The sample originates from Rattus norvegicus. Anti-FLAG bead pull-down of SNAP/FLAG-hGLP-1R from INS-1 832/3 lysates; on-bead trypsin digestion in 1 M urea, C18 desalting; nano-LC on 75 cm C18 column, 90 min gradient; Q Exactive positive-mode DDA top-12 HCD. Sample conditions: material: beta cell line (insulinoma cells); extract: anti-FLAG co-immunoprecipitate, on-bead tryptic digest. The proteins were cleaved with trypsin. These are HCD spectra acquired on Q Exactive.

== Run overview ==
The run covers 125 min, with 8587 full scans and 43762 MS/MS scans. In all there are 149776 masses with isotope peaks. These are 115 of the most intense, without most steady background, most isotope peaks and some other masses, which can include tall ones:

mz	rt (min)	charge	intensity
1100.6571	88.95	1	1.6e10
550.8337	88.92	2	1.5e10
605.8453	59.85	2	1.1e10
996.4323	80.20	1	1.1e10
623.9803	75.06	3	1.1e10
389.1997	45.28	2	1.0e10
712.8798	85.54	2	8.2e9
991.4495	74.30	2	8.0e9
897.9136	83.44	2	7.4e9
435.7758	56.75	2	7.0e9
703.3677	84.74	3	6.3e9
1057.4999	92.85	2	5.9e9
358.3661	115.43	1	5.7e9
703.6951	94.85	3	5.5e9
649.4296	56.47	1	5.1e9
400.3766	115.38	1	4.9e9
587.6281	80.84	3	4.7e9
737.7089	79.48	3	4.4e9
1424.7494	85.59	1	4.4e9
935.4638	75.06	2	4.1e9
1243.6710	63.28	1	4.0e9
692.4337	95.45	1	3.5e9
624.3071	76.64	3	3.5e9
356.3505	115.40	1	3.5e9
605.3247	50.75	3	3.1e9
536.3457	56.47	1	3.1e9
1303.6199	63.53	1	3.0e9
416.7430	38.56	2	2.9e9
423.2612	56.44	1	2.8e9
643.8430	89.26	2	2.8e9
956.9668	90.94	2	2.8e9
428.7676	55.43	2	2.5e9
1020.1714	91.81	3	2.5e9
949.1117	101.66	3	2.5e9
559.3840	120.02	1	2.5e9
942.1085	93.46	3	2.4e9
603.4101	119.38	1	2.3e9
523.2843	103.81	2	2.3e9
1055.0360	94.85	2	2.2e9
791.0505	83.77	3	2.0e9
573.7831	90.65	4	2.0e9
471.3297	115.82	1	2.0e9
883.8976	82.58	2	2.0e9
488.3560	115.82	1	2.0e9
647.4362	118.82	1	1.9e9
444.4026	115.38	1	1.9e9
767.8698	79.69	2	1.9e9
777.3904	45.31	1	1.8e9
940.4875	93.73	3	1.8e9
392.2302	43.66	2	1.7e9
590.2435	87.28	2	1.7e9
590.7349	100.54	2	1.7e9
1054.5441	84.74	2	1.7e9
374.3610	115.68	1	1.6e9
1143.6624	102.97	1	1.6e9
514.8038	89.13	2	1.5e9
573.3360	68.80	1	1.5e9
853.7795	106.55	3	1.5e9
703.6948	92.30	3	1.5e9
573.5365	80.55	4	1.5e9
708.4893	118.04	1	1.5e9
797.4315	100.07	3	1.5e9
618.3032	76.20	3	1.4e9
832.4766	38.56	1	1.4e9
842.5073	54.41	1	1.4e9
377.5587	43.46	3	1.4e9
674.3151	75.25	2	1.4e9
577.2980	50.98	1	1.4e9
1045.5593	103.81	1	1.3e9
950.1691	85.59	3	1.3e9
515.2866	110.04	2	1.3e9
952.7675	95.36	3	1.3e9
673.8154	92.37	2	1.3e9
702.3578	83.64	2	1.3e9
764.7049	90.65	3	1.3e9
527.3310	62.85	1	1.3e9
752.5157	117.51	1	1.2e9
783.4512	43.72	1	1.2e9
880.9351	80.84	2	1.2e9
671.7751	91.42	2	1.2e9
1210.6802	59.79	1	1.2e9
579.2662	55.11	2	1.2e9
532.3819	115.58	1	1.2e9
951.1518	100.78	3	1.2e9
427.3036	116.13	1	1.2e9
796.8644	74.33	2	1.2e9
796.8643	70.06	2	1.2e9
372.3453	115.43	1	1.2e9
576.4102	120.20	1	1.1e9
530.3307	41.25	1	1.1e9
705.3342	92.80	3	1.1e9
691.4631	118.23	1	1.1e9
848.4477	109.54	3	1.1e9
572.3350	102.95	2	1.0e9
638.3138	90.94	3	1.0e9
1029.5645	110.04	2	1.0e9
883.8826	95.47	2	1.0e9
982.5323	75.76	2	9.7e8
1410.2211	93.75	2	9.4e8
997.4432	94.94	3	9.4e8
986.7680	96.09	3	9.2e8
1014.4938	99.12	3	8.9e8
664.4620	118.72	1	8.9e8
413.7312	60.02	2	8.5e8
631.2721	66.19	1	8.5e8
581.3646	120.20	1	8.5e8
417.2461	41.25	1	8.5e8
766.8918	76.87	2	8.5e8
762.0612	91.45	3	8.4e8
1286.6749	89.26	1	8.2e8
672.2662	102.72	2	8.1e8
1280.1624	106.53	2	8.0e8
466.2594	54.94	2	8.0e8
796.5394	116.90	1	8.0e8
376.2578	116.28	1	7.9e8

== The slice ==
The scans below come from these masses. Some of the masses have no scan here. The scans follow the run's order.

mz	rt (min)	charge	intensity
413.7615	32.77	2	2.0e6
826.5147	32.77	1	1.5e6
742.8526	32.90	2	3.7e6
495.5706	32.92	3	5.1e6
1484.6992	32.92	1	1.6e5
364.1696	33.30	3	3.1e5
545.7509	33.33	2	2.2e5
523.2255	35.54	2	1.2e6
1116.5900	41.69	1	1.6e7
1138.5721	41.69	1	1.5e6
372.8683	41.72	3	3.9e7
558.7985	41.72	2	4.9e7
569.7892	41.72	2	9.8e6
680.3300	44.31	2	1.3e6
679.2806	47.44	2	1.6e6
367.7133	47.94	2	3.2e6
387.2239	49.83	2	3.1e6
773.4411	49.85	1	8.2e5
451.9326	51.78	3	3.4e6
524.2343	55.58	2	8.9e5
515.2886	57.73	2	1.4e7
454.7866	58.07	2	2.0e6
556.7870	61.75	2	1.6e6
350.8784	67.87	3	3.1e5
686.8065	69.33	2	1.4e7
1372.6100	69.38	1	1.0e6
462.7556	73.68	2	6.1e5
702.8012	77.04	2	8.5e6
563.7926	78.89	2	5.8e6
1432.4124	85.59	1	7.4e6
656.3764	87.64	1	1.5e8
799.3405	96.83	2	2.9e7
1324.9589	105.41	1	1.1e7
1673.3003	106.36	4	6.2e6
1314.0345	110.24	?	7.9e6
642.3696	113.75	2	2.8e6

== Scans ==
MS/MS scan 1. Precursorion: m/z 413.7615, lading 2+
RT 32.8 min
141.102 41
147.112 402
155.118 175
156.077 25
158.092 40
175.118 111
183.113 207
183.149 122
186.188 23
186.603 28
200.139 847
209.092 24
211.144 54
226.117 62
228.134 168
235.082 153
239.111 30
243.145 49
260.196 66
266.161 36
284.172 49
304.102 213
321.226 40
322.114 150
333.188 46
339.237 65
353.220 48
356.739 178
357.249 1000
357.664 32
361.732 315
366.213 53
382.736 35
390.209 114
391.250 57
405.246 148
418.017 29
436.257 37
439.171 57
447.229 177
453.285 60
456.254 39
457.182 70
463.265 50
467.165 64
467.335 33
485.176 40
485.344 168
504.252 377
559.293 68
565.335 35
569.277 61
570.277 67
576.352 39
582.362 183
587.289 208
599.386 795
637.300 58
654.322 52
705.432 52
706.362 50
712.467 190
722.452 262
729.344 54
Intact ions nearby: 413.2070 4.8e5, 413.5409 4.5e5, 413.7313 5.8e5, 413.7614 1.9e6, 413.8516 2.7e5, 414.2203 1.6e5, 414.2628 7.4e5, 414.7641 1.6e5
Proposed peptides:
* NLNKPIK: very high
Ion assignments: 147.112 [y(1)] | 183.149 [int PI-CO] | 200.139 [a(2)] | 211.144 [int PI] | 228.134 [b(2)] | 243.145 [int NK] | 260.196 [y(2)] | 339.237 [y(3)-H2O] | 356.739 [y(6)++] | 357.249 [y(3)] | 405.246 [p-NH3++] | 467.335 [y(4)-H2O] | 485.344 [y(4)] | 582.362 [y(5)-NH3] | 599.386 [y(5)] | 712.467 [y(6)]

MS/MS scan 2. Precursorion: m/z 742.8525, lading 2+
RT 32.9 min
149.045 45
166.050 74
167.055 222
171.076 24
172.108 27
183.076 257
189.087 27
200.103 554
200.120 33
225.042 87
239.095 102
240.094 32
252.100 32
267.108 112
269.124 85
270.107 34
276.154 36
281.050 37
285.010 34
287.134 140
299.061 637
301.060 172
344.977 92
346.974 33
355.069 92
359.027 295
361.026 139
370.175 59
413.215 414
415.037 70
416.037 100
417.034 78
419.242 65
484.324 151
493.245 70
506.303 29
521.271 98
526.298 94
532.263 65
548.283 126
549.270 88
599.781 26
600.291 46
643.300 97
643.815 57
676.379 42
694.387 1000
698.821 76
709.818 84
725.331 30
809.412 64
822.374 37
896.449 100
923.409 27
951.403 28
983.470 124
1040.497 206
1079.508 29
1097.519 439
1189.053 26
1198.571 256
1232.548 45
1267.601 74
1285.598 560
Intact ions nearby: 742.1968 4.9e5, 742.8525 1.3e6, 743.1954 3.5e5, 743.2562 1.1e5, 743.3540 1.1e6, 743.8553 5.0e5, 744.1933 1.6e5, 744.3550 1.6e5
Proposed peptides:
* AQSTGGSSDPALHEK: very high
Ion assignments: 171.076 [int ST-H2O] | 172.108 [a(2)] | 183.076 [b(2)-NH3] | 189.087 [int ST] | 200.103 [b(2)] | 267.108 [int HE] | 269.124 [b(3)-H2O] | 270.107 [b(3)-NH3] | 276.154 [y(2)] | 287.134 [b(3)] | 370.175 [b(4)-H2O] | 413.215 [y(3)] | 419.242 [int PALH] | 526.298 [y(4)] | 548.283 [int PALHE] | 599.781 [y(12)++] | 643.300 [y(13)++] | 676.379 [y(6)-H2O] | 694.387 [y(6)] | 698.821 [y(14)-NH3++] | 809.412 [y(7)] | 896.449 [y(8)] | 983.470 [y(9)] | 1040.497 [y(10)] | 1079.508 [y(11)-H2O] | 1097.519 [y(11)] | 1198.571 [y(12)] | 1267.601 [y(13)-H2O] | 1285.598 [y(13)]

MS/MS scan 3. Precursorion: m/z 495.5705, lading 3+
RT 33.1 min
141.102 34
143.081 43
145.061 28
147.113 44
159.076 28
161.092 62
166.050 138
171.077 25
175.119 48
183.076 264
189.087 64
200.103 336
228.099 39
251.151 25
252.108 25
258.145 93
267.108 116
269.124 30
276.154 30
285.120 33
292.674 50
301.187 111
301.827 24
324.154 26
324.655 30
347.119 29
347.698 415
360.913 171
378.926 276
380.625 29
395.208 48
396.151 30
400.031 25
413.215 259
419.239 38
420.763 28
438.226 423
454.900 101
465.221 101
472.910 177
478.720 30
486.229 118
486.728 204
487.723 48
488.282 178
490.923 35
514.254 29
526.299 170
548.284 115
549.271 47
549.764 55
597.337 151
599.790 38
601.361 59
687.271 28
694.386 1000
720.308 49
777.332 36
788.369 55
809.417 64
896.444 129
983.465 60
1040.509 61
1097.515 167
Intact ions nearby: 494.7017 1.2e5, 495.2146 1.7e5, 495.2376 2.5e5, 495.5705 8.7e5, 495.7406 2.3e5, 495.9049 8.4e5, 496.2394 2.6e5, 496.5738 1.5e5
Same neutral mass as scan 2, at another charge and at about the same time. Recurring here: that scan's y(4), y(6), y(7), y(8), y(9), y(10), y(11) and y(12)++.
Proposed peptides:
* AQSTGGSSDPALHEK: very high
Ion assignments: 145.061 [int GS] | 147.113 [y(1)] | 159.076 [int TG] | 161.092 [int ST-CO] | 171.077 [int ST-H2O] | 183.076 [b(2)-NH3] | 189.087 [int ST] | 200.103 [b(2)] | 251.151 [int LH] | 258.145 [y(2)-H2O] | 267.108 [int HE] | 269.124 [b(3)-H2O] | 276.154 [y(2)] | 347.119 [int GSSD] | 347.698 [y(6)++] | 395.208 [y(3)-H2O] | 413.215 [y(3)] | 419.239 [int PALH] | 526.299 [y(4)] | 548.284 [int PALHE] | 549.271 [y(11)++] | 597.337 [y(5)] | 599.790 [y(12)++] | 694.386 [y(6)] | 809.417 [y(7)] | 896.444 [y(8)] | 983.465 [y(9)] | 1040.509 [y(10)] | 1097.515 [y(11)]

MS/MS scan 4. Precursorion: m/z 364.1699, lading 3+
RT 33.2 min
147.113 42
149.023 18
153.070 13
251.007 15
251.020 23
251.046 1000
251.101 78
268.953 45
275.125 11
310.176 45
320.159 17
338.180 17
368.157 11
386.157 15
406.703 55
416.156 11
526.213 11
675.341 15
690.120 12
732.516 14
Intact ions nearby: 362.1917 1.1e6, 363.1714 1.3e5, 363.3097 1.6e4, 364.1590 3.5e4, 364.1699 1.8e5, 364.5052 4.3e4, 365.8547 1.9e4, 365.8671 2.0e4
Proposed peptides:
* DYHHEVYK: high
Ion assignments: 147.113 [y(1)] | 251.101 [a(2)] | 310.176 [y(2)] | 338.180 [y(5)++] | 406.703 [y(6)++] | 416.156 [b(3)] | 675.341 [y(5)]

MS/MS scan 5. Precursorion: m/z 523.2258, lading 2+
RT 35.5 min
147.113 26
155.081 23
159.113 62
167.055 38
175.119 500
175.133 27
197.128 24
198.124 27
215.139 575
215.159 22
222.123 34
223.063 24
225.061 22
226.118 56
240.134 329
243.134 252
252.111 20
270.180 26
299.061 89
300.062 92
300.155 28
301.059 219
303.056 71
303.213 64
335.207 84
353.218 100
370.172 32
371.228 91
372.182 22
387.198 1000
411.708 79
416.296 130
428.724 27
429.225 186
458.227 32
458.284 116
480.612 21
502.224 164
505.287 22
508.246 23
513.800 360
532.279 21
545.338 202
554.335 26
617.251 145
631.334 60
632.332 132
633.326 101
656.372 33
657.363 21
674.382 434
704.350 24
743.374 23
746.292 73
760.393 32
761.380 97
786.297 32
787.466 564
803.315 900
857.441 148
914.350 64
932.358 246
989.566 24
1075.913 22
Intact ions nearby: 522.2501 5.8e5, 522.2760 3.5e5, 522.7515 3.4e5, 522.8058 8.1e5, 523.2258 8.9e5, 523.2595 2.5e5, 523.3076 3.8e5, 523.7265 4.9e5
Proposed peptides:
* LEGEDDPDR: very high
Ion assignments: 175.119 [y(1)] | 215.139 [a(2)] | 243.134 [b(2)] | 300.155 [b(3)] | 370.172 [y(3)-NH3] | 387.198 [y(3)] | 502.224 [y(4)] | 617.251 [y(5)] | 746.292 [y(6)] | 803.315 [y(7)] | 914.350 [y(8)-H2O] | 932.358 [y(8)]

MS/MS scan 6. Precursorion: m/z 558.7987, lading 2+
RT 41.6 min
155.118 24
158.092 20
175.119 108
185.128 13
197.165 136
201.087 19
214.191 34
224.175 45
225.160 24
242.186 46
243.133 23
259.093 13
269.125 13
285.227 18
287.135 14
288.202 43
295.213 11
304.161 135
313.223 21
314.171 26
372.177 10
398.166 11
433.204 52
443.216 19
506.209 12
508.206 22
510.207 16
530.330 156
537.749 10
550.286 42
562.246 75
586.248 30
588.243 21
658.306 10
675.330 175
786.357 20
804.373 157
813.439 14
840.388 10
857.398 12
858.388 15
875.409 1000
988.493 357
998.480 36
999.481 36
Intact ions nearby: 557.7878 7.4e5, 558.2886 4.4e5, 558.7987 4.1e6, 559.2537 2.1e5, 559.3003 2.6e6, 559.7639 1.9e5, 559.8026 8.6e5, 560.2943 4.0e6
Proposed peptides:
* KIAELEEER: very high
Ion assignments: 158.092 [y(1)-NH3] | 175.119 [y(1)] | 185.128 [int IA] | 201.087 [int AE] | 214.191 [a(2)] | 224.175 [b(2)-H2O] | 225.160 [b(2)-NH3] | 242.186 [b(2)] | 243.133 [int EL] | 259.093 [int EE] | 285.227 [a(3)] | 287.135 [y(2)-NH3] | 295.213 [b(3)-H2O] | 304.161 [y(2)] | 313.223 [b(3)] | 314.171 [int IAE] | 372.177 [int ELE] | 433.204 [y(3)] | 443.216 [int AELE] | 550.286 [p-NH3++] | 562.246 [y(4)] | 658.306 [y(5)-NH3] | 675.330 [y(5)] | 786.357 [y(6)-H2O] | 804.373 [y(6)] | 813.439 [b(7)] | 857.398 [y(7)-H2O] | 858.388 [y(7)-NH3] | 875.409 [y(7)] | 988.493 [y(8)]

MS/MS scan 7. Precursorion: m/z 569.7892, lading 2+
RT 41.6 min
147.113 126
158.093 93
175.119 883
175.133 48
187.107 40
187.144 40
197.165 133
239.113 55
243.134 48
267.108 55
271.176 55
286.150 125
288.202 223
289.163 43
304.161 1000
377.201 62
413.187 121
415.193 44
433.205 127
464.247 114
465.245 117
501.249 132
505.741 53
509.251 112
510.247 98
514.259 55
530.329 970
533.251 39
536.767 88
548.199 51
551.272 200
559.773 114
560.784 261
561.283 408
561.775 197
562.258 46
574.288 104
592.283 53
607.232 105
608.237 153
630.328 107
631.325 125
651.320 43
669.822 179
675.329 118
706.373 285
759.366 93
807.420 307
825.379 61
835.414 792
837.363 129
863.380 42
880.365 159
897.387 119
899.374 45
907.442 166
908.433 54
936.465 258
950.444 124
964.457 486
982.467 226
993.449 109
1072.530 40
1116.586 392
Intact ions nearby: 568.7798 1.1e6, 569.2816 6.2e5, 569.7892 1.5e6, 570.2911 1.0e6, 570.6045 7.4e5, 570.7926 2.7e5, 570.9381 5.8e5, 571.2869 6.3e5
Compared with scan 6, the neutral mass is about 21.98 Da heavier. Recurring here: scan 6's y(1), y(2), y(3) and y(5). Shifted by that mass: scan 6's b(7) to 835.414, y(7) to 897.387.
Proposed peptides:
* KIAELEEER with a sodium ion in place of a proton (+21.982 Da) (unlocalised): high
Ion assignments: 158.093 [y(1)-NH3] | 175.119 [y(1)] | 243.134 [int LE] | 286.150 [y(2)-H2O] | 304.161 [y(2)] | 415.193 [y(3)-H2O] | 433.205 [y(3)] | 464.247 [b(4)] | 505.741 [y(8)++] | 560.784 [p-H2O++] | 675.329 [y(5)] | 706.373 [b(6)] | 807.420 [a(7)] | 835.414 [b(7)] | 880.365 [y(7)-NH3] | 897.387 [y(7)] | 936.465 [a(8)] | 964.457 [b(8)] | 993.449 [y(8)-NH3]

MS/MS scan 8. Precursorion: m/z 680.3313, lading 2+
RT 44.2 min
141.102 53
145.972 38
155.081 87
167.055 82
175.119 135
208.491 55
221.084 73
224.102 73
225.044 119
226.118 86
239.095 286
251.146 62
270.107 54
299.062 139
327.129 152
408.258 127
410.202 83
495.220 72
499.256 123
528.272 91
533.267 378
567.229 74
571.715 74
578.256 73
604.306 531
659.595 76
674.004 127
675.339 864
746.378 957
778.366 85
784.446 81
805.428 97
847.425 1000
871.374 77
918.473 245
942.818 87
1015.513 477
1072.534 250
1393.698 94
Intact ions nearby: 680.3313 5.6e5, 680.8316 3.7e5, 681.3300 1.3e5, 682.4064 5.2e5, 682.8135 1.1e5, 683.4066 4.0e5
Proposed peptides:
* EGTGPATAAAAASER: very high
Ion assignments: 155.081 [int GP] | 175.119 [y(1)] | 226.118 [int GPA] | 270.107 [b(3)-H2O] | 327.129 [b(4)-H2O] | 495.220 [b(6)-H2O] | 499.256 [y(11)-H2O++] | 533.267 [y(5)] | 604.306 [y(6)] | 675.339 [y(7)] | 746.378 [y(8)] | 847.425 [y(9)] | 918.473 [y(10)] | 1015.513 [y(11)] | 1072.534 [y(12)]

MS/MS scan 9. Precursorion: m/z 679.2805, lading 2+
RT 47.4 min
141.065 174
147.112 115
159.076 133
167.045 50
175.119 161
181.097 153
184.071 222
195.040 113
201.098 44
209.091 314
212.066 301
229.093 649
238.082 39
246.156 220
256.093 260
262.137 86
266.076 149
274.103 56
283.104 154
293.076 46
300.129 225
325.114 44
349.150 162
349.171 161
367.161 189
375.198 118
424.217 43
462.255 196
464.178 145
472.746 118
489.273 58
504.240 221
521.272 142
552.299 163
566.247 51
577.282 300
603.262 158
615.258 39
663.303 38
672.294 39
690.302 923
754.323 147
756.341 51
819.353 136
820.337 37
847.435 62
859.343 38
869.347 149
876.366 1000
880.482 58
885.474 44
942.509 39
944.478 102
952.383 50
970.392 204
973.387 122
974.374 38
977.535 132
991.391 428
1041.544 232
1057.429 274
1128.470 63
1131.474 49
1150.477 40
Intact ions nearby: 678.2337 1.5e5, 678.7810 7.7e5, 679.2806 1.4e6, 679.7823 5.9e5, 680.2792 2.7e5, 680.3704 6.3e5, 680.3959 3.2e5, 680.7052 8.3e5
Proposed peptides:
* (pyro)-QPGTDGEGEEEAR: very high
Ion assignments: 141.065 [int GT-H2O] | 159.076 [int GT] | 175.119 [y(1)] | 181.097 [a(2)] | 209.091 [b(2)] | 246.156 [y(2)] | 256.093 [int GTD-H2O] | 274.103 [int GTD] | 349.150 [b(4)-H2O] | 367.161 [b(4)] | 375.198 [y(3)] | 464.178 [b(5)-H2O] | 504.240 [y(4)] | 672.294 [y(6)-H2O] | 690.302 [y(6)] | 819.353 [y(7)] | 859.343 [y(8)-NH3] | 876.366 [y(8)] | 973.387 [y(9)-H2O] | 974.374 [y(9)-NH3] | 991.391 [y(9)]

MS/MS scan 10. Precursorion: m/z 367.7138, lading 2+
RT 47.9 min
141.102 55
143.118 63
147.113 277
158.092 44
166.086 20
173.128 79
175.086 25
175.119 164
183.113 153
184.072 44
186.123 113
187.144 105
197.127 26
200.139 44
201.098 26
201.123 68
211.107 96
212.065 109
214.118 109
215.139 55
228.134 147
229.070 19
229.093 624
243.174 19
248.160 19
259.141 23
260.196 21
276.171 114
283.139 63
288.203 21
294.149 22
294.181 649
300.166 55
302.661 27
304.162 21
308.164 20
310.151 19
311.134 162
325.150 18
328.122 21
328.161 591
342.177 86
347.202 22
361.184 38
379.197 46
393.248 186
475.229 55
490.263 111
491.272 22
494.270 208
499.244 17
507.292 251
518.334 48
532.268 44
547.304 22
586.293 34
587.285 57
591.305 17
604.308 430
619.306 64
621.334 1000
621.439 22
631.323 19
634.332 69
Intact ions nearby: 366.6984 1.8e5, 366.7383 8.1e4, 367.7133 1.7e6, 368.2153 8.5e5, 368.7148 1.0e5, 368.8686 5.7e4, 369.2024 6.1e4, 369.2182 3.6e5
Proposed peptides:
* INVGGFK: low
* LNVGGFK: low
Ion assignments, assuming the first: 147.113 [y(1)] | 186.123 [int NV-CO] | 200.139 [a(2)] | 211.107 [b(2)-NH3] | 214.118 [int NV] | 228.134 [b(2)] | 276.171 [y(2)-H2O] | 294.181 [y(2)] | 302.661 [y(6)-NH3++] | 328.161 [int NVGG] | 361.184 [int VGGF] | 490.263 [y(5)-NH3] | 507.292 [y(5)] | 604.308 [y(6)-NH3] | 621.334 [y(6)]

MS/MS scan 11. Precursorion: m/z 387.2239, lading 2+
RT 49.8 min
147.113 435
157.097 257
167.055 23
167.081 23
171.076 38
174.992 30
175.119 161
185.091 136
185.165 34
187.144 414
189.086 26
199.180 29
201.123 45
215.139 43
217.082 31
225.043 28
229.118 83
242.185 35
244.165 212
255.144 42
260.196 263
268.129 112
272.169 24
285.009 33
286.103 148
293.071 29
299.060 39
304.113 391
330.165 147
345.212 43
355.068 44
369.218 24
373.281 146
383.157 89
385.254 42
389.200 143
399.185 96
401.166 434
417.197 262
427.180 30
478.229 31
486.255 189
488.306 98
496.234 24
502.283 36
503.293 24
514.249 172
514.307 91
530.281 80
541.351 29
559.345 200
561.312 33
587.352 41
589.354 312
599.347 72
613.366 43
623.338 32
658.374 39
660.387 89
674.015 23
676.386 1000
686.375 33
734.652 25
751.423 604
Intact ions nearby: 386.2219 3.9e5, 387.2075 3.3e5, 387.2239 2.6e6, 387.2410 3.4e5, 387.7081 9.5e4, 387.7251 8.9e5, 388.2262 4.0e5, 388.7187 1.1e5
Proposed peptides:
* PSTDLLK: very high
Ion assignments: 147.113 [y(1)] | 157.097 [a(2)] | 167.081 [b(2)-H2O] | 171.076 [int ST-H2O] | 185.091 [b(2)] | 189.086 [int ST] | 201.123 [int DL-CO] | 217.082 [int TD] | 229.118 [int DL] | 242.185 [y(2)-H2O] | 260.196 [y(2)] | 268.129 [b(3)-H2O] | 286.103 [int STD-H2O] | 304.113 [int STD] | 330.165 [int TDL] | 373.281 [y(3)] | 383.157 [b(4)-H2O] | 401.166 [b(4)] | 417.197 [int STDL] | 486.255 [a(5)] | 488.306 [y(4)] | 496.234 [b(5)-H2O] | 514.249 [b(5)] | 589.354 [y(5)] | 658.374 [y(6)-H2O] | 676.386 [y(6)]

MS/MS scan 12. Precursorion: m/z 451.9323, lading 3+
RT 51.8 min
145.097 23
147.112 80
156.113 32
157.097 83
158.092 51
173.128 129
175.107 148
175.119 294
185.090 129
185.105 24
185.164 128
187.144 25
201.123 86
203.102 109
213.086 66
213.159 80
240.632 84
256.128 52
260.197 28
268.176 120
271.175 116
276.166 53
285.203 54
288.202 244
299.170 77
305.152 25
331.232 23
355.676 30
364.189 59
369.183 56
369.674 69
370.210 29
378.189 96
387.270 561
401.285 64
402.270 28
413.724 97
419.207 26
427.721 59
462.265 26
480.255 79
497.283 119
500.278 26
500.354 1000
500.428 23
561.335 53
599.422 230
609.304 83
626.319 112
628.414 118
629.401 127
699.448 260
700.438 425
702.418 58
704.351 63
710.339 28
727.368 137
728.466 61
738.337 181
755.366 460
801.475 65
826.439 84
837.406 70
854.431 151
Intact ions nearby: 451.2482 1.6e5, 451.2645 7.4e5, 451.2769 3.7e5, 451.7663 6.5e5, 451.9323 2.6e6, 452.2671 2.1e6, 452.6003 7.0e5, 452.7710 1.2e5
Proposed peptides:
* KRPDEEVLVLR: very high
Ion assignments: 158.092 [y(1)-NH3] | 175.119 [y(1)] | 185.090 [int PD-CO] | 185.164 [int VL-CO] | 213.086 [int PD] | 213.159 [int VL] | 240.632 [b(4)-NH3++] | 268.176 [b(2)-NH3] | 271.175 [y(2)-NH3] | 285.203 [b(2)] | 288.202 [y(2)] | 305.152 [b(5)-NH3++] | 369.183 [b(6)-H2O++] | 369.674 [b(6)-NH3++] | 378.189 [b(6)++] | 387.270 [y(3)] | 419.207 [b(7)-NH3++] | 427.721 [b(7)++] | 480.255 [b(4)-NH3] | 497.283 [b(4)] | 500.354 [y(4)] | 599.422 [y(5)] | 609.304 [b(5)-NH3] | 626.319 [b(5)] | 727.368 [a(6)] | 728.466 [y(6)] | 738.337 [b(6)-NH3] | 755.366 [b(6)] | 826.439 [a(7)] | 837.406 [b(7)-NH3] | 854.431 [b(7)]

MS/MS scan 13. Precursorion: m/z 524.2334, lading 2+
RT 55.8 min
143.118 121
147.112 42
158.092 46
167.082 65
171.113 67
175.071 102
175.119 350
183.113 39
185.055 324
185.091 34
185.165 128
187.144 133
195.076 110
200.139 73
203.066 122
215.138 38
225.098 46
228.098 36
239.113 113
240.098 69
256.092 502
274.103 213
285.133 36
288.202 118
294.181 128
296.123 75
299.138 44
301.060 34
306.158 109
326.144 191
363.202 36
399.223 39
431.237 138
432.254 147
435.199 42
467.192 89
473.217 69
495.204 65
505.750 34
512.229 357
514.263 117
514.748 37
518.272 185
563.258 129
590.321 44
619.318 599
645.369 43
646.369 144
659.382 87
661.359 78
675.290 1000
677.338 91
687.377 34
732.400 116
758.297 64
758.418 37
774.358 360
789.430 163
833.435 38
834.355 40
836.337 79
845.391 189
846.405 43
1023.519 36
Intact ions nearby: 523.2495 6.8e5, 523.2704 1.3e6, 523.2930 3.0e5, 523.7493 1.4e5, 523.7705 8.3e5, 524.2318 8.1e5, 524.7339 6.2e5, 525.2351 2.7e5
Proposed peptides:
* DSAVYYCAR: very high
Ion assignments: 143.118 [int AV-CO] | 158.092 [y(1)-NH3] | 171.113 [int AV] | 175.071 [a(2)] | 175.119 [y(1)] | 185.055 [b(2)-H2O] | 203.066 [b(2)] | 256.092 [b(3)-H2O] | 274.103 [b(3)] | 495.204 [y(4)-NH3] | 512.229 [y(4)] | 675.290 [y(5)] | 774.358 [y(6)] | 845.391 [y(7)]

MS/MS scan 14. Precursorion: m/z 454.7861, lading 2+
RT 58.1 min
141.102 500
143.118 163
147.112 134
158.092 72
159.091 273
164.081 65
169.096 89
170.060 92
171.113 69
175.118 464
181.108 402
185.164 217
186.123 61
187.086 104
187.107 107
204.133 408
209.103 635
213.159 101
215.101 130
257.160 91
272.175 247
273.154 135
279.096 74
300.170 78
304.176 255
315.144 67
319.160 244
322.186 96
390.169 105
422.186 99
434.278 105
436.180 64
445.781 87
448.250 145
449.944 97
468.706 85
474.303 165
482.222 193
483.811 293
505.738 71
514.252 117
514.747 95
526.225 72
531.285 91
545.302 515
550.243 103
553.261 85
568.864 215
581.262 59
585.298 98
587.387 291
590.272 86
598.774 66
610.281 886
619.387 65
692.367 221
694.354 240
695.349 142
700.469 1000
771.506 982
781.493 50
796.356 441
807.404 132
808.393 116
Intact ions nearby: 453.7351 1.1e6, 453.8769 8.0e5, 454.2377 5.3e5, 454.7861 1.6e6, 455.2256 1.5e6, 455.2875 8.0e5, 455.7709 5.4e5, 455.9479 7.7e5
Proposed peptides:
* HALLSLVR: very high
Ion assignments: 158.092 [y(1)-NH3] | 175.118 [y(1)] | 181.108 [a(2)] | 209.103 [b(2)] | 257.160 [y(2)-NH3] | 304.176 [b(3)-H2O] | 322.186 [b(3)] | 445.781 [p-H2O++] | 474.303 [y(4)] | 587.387 [y(5)] | 700.469 [y(6)] | 771.506 [y(7)]

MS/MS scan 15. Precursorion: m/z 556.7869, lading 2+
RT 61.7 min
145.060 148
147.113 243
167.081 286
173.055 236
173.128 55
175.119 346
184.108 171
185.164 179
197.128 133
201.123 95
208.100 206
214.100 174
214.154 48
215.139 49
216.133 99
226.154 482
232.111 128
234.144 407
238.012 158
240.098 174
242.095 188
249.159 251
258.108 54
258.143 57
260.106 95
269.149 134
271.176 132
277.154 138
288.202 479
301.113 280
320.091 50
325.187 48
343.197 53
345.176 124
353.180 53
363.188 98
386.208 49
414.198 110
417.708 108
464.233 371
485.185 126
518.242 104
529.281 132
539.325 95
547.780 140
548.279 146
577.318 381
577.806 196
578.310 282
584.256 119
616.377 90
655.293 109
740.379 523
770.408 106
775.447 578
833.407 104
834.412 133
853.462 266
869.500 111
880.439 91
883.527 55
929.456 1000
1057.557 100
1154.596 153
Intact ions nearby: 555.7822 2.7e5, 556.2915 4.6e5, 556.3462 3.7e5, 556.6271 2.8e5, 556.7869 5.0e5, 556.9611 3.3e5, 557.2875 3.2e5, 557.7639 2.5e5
Proposed peptides:
* QMIYLTESK: very high
Ion assignments: 147.113 [y(1)] | 216.133 [y(2)-H2O] | 232.111 [a(2)] | 234.144 [y(2)] | 242.095 [b(2)-H2O] | 260.106 [b(2)] | 345.176 [y(3)-H2O] | 363.188 [y(3)] | 464.233 [y(4)] | 518.242 [b(4)-H2O] | 547.780 [p-H2O++] | 548.279 [p-H2O++ isotope] | 577.318 [y(5)] | 740.379 [y(6)] | 853.462 [y(7)]

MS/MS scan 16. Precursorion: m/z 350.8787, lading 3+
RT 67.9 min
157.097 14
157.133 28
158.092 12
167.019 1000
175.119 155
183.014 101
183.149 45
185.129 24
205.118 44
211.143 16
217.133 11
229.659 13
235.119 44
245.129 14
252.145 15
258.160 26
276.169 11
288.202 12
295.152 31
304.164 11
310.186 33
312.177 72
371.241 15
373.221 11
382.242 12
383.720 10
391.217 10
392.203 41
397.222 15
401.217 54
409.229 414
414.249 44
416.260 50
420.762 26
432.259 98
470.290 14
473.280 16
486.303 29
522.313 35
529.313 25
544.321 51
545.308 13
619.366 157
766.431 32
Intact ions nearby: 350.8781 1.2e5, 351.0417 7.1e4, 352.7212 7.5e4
Proposed peptides:
* RKFPSFLR: moderate
Ion assignments: 158.092 [y(1)-NH3] | 175.119 [y(1)] | 288.202 [y(2)] | 310.186 [y(5)++] | 373.221 [b(6)-H2O++] | 383.720 [y(6)++] | 522.313 [y(4)] | 619.366 [y(5)] | 766.431 [y(6)]

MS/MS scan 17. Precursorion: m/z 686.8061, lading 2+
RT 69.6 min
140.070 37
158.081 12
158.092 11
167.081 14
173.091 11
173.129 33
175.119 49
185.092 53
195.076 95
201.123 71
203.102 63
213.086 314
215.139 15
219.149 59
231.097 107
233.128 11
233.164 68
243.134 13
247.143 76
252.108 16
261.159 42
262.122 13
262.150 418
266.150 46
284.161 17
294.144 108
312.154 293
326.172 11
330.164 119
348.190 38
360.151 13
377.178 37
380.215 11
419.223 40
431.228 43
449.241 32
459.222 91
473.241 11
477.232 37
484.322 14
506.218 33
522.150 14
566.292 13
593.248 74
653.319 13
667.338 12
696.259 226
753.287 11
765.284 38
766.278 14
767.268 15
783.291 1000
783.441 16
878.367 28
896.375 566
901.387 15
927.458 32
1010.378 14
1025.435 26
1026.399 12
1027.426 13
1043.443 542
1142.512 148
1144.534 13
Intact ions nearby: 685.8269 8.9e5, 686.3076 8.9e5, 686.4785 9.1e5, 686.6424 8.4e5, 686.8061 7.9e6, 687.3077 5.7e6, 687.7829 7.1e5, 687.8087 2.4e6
Proposed peptides:
* ETVFLSCSEDSR: very high
Ion assignments: 158.092 [y(1)-NH3] | 173.129 [int TV-CO] | 175.119 [y(1)] | 201.123 [int TV] | 203.102 [a(2)] | 213.086 [b(2)-H2O] | 219.149 [int VF-CO] | 231.097 [b(2)] | 233.164 [int FL-CO] | 247.143 [int VF] | 261.159 [int FL] | 262.150 [y(2)] | 312.154 [b(3)-H2O] | 330.164 [b(3)] | 348.190 [int TVF] | 360.151 [y(3)-NH3] | 377.178 [y(3)] | 449.241 [a(4)] | 459.222 [b(4)-H2O] | 477.232 [b(4)] | 506.218 [y(4)] | 593.248 [y(5)] | 696.259 [y(6)] | 765.284 [y(7)-H2O] | 783.291 [y(7)] | 878.367 [y(8)-H2O] | 896.375 [y(8)] | 1025.435 [y(9)-H2O] | 1043.443 [y(9)] | 1142.512 [y(10)]

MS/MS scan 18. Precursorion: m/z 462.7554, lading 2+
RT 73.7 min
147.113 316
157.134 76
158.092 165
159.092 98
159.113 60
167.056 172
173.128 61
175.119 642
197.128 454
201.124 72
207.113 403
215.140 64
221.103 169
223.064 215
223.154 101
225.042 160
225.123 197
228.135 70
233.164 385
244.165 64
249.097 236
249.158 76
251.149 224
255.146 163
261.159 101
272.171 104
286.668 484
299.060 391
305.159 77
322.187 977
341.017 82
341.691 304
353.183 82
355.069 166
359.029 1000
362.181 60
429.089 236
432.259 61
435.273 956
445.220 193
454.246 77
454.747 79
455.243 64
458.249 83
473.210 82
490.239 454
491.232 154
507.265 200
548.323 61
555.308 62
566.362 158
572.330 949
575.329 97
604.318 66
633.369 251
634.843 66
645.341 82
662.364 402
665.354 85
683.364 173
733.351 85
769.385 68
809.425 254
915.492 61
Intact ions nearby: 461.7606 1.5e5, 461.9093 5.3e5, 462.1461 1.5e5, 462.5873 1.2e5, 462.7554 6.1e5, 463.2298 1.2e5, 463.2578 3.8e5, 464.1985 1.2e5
Proposed peptides:
* (pyro)-QLQHIFR: very high
Ion assignments: 158.092 [y(1)-NH3] | 175.119 [y(1)] | 197.128 [a(2)] | 207.113 [b(2)-H2O] | 223.154 [int HI-CO] | 225.123 [b(2)] | 233.164 [int IF-CO] | 251.149 [int HI] | 261.159 [int IF] | 286.668 [y(4)++] | 305.159 [y(2)-NH3] | 322.187 [y(2)] | 353.183 [b(3)] | 435.273 [y(3)] | 454.246 [p-NH3++] | 454.747 [p-NH3++ isotope] | 473.210 [b(4)-NH3] | 490.239 [b(4)] | 555.308 [y(4)-NH3] | 572.330 [y(4)] | 683.364 [y(5)-NH3]

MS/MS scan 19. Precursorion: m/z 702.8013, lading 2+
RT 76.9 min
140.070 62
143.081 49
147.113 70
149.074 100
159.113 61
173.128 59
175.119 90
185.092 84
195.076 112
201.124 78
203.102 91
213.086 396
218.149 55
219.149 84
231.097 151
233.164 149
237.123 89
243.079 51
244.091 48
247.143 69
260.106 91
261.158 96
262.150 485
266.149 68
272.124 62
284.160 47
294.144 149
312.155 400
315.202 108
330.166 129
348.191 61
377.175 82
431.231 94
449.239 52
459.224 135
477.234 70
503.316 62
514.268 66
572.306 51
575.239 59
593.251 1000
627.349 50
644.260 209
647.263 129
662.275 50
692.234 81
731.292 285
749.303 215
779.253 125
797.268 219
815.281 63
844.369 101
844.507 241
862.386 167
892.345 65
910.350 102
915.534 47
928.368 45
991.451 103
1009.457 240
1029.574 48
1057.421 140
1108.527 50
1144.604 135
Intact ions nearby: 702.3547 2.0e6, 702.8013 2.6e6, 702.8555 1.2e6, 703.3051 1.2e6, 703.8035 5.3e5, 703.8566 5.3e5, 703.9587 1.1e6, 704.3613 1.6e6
Relative to scan 17, the neutral mass is about 31.99 Da heavier. The peaks in common include scan 17's b(2), b(3), b(4), y(1), y(2), y(3) and y(5). Moved by the same mass: that scan's y(7) to 815.281, y(8) to 928.368.
Proposed peptides:
* ETVFLSC(diox)SEDSR: high
Ion assignments: 173.128 [int TV-CO] | 175.119 [y(1)] | 201.124 [int TV] | 203.102 [a(2)] | 213.086 [b(2)-H2O] | 219.149 [int VF-CO] | 231.097 [b(2)] | 233.164 [int FL-CO] | 247.143 [int VF] | 261.158 [int FL] | 262.150 [y(2)] | 312.155 [b(3)-H2O] | 330.166 [b(3)] | 348.191 [int TVF] | 377.175 [y(3)] | 449.239 [a(4)] | 459.224 [b(4)-H2O] | 477.234 [b(4)] | 572.306 [b(5)-H2O] | 575.239 [y(5)-H2O] | 593.251 [y(5)] | 797.268 [y(7)-H2O] | 815.281 [y(7)] | 910.350 [y(8)-H2O] | 928.368 [y(8)] | 1057.421 [y(9)-H2O]

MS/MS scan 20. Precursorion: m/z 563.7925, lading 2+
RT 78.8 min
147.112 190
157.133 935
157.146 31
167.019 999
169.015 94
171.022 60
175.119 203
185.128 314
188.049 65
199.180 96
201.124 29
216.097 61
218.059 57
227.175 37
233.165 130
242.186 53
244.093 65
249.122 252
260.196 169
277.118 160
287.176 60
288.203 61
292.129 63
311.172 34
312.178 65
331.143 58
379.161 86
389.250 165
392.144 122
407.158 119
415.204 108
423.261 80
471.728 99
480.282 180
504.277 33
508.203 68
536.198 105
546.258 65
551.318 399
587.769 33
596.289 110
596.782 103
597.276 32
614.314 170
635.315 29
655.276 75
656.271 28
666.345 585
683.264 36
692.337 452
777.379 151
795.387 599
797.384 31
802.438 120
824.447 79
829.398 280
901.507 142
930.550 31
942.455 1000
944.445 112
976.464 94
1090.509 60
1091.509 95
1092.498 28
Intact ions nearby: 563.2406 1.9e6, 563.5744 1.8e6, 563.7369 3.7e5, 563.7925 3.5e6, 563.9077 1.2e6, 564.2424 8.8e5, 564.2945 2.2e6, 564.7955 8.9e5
Proposed peptides:
* ALFEDAGYLK: very high
Ion assignments: 147.112 [y(1)] | 157.133 [a(2)] | 185.128 [b(2)] | 242.186 [y(2)-H2O] | 244.093 [int DAG] | 249.122 [int FE-CO] | 260.196 [y(2)] | 277.118 [int FE] | 292.129 [int AGY] | 392.144 [int FED] | 407.158 [int DAGY] | 423.261 [y(3)] | 471.728 [y(8)++] | 480.282 [y(4)] | 551.318 [y(5)] | 666.345 [y(6)] | 777.379 [y(7)-H2O] | 795.387 [y(7)] | 942.455 [y(8)]

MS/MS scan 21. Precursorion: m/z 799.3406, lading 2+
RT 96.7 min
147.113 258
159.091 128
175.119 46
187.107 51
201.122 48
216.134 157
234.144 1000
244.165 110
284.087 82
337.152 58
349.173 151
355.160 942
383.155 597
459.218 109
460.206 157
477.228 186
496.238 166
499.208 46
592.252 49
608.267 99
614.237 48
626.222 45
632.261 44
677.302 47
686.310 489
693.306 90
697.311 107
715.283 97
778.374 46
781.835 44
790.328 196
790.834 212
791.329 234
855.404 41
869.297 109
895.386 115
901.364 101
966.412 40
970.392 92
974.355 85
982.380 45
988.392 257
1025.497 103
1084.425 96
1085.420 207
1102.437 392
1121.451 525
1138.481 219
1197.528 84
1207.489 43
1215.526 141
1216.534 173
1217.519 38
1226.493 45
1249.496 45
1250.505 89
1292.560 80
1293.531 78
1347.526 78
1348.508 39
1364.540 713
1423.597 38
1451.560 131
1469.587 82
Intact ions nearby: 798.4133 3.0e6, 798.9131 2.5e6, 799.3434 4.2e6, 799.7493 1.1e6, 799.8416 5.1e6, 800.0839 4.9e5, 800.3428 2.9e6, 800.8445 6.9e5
Proposed peptides: not identified

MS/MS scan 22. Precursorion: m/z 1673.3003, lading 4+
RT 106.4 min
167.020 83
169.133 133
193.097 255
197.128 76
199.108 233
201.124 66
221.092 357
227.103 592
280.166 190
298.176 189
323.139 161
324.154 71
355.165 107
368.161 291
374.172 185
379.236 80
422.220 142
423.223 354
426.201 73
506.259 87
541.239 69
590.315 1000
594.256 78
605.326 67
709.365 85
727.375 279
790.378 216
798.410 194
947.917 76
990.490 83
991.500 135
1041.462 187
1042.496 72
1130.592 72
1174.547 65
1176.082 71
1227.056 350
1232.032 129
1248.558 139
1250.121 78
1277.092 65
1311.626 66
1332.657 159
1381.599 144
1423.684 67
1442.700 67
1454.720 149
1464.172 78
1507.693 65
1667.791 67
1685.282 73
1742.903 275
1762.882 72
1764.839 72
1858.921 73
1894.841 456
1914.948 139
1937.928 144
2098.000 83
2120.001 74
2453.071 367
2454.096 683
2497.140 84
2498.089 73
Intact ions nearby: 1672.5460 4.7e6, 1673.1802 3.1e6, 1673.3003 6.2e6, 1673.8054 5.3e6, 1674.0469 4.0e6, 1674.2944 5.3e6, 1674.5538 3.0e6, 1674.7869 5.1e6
Proposed peptides: unassigned

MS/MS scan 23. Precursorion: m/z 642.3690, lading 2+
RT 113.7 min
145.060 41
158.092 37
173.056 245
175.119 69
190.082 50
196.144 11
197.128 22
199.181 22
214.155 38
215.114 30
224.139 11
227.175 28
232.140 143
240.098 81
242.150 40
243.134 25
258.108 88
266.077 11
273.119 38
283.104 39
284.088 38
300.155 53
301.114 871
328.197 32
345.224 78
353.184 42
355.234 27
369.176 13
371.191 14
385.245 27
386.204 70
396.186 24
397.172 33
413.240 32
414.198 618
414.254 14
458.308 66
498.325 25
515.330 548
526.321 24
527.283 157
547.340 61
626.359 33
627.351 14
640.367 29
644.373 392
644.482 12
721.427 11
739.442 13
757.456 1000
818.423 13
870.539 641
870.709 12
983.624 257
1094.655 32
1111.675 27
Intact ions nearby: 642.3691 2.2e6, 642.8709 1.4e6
Proposed peptides:
* (carb)-EQLILEGLLGR: high
Ion assignments: 145.060 [a(1)] | 158.092 [y(1)-NH3] | 173.056 [b(1)] | 175.119 [y(1)] | 199.181 [int LI-CO] | 214.155 [int QL-CO] | 215.114 [y(2)-NH3] | 227.175 [int LI] | 232.140 [y(2)] | 242.150 [int QL] | 243.134 [int LE] | 273.119 [a(2)] | 283.104 [b(2)-H2O] | 284.088 [b(2)-NH3] | 300.155 [int LEG] | 301.114 [b(2)] | 328.197 [y(3)-NH3] | 345.224 [y(3)] | 355.234 [int QLI] | 386.204 [a(3)] | 396.186 [b(3)-H2O] | 397.172 [b(3)-NH3] | 413.240 [int ILEG] | 414.198 [b(3)] | 458.308 [y(4)] | 515.330 [y(5)] | 527.283 [b(4)] | 547.340 [y(10)-H2O++] | 626.359 [y(6)-H2O] | 627.351 [y(6)-NH3] | 640.367 [b(5)] | 644.373 [y(6)] | 739.442 [y(7)-H2O] | 757.456 [y(7)] | 870.539 [y(8)] | 983.624 [y(9)] | 1094.655 [y(10)-NH3] | 1111.675 [y(10)]

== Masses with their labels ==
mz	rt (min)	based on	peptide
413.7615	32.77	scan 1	NLNKPIK
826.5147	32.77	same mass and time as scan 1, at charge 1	NLNKPIK
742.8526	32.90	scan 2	AQSTGGSSDPALHEK
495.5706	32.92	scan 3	AQSTGGSSDPALHEK
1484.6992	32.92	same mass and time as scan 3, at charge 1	AQSTGGSSDPALHEK
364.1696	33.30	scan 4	DYHHEVYK
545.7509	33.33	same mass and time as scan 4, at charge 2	DYHHEVYK
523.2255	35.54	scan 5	LEGEDDPDR
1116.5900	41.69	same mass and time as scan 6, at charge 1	KIAELEEER
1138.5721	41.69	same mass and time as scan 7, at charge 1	KIAELEEER with a sodium ion in place of a proton (+21.982 Da); the site is not settled
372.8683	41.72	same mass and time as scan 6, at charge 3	KIAELEEER
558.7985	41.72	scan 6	KIAELEEER
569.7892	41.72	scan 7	KIAELEEER and a sodium ion in place of a proton (+21.982 Da), position not fixed by the fragments
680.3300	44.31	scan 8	EGTGPATAAAAASER
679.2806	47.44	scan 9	(pyro)-QPGTDGEGEEEAR
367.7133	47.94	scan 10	INVGGFK (only a guess)
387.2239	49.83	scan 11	PSTDLLK
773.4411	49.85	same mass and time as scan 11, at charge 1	PSTDLLK
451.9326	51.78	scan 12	KRPDEEVLVLR
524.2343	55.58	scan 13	DSAVYYCAR
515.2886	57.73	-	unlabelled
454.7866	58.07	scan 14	HALLSLVR
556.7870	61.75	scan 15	QMIYLTESK
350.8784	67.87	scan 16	RKFPSFLR (uncertain)
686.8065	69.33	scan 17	ETVFLSCSEDSR
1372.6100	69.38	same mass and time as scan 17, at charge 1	ETVFLSCSEDSR
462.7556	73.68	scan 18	(pyro)-QLQHIFR
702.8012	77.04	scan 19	ETVFLSC(diox)SEDSR
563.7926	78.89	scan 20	ALFEDAGYLK
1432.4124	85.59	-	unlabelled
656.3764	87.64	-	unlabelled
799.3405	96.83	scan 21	unlabelled
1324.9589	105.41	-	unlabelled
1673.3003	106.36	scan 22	unlabelled
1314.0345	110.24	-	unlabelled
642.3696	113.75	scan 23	(carb)-EQLILEGLLGR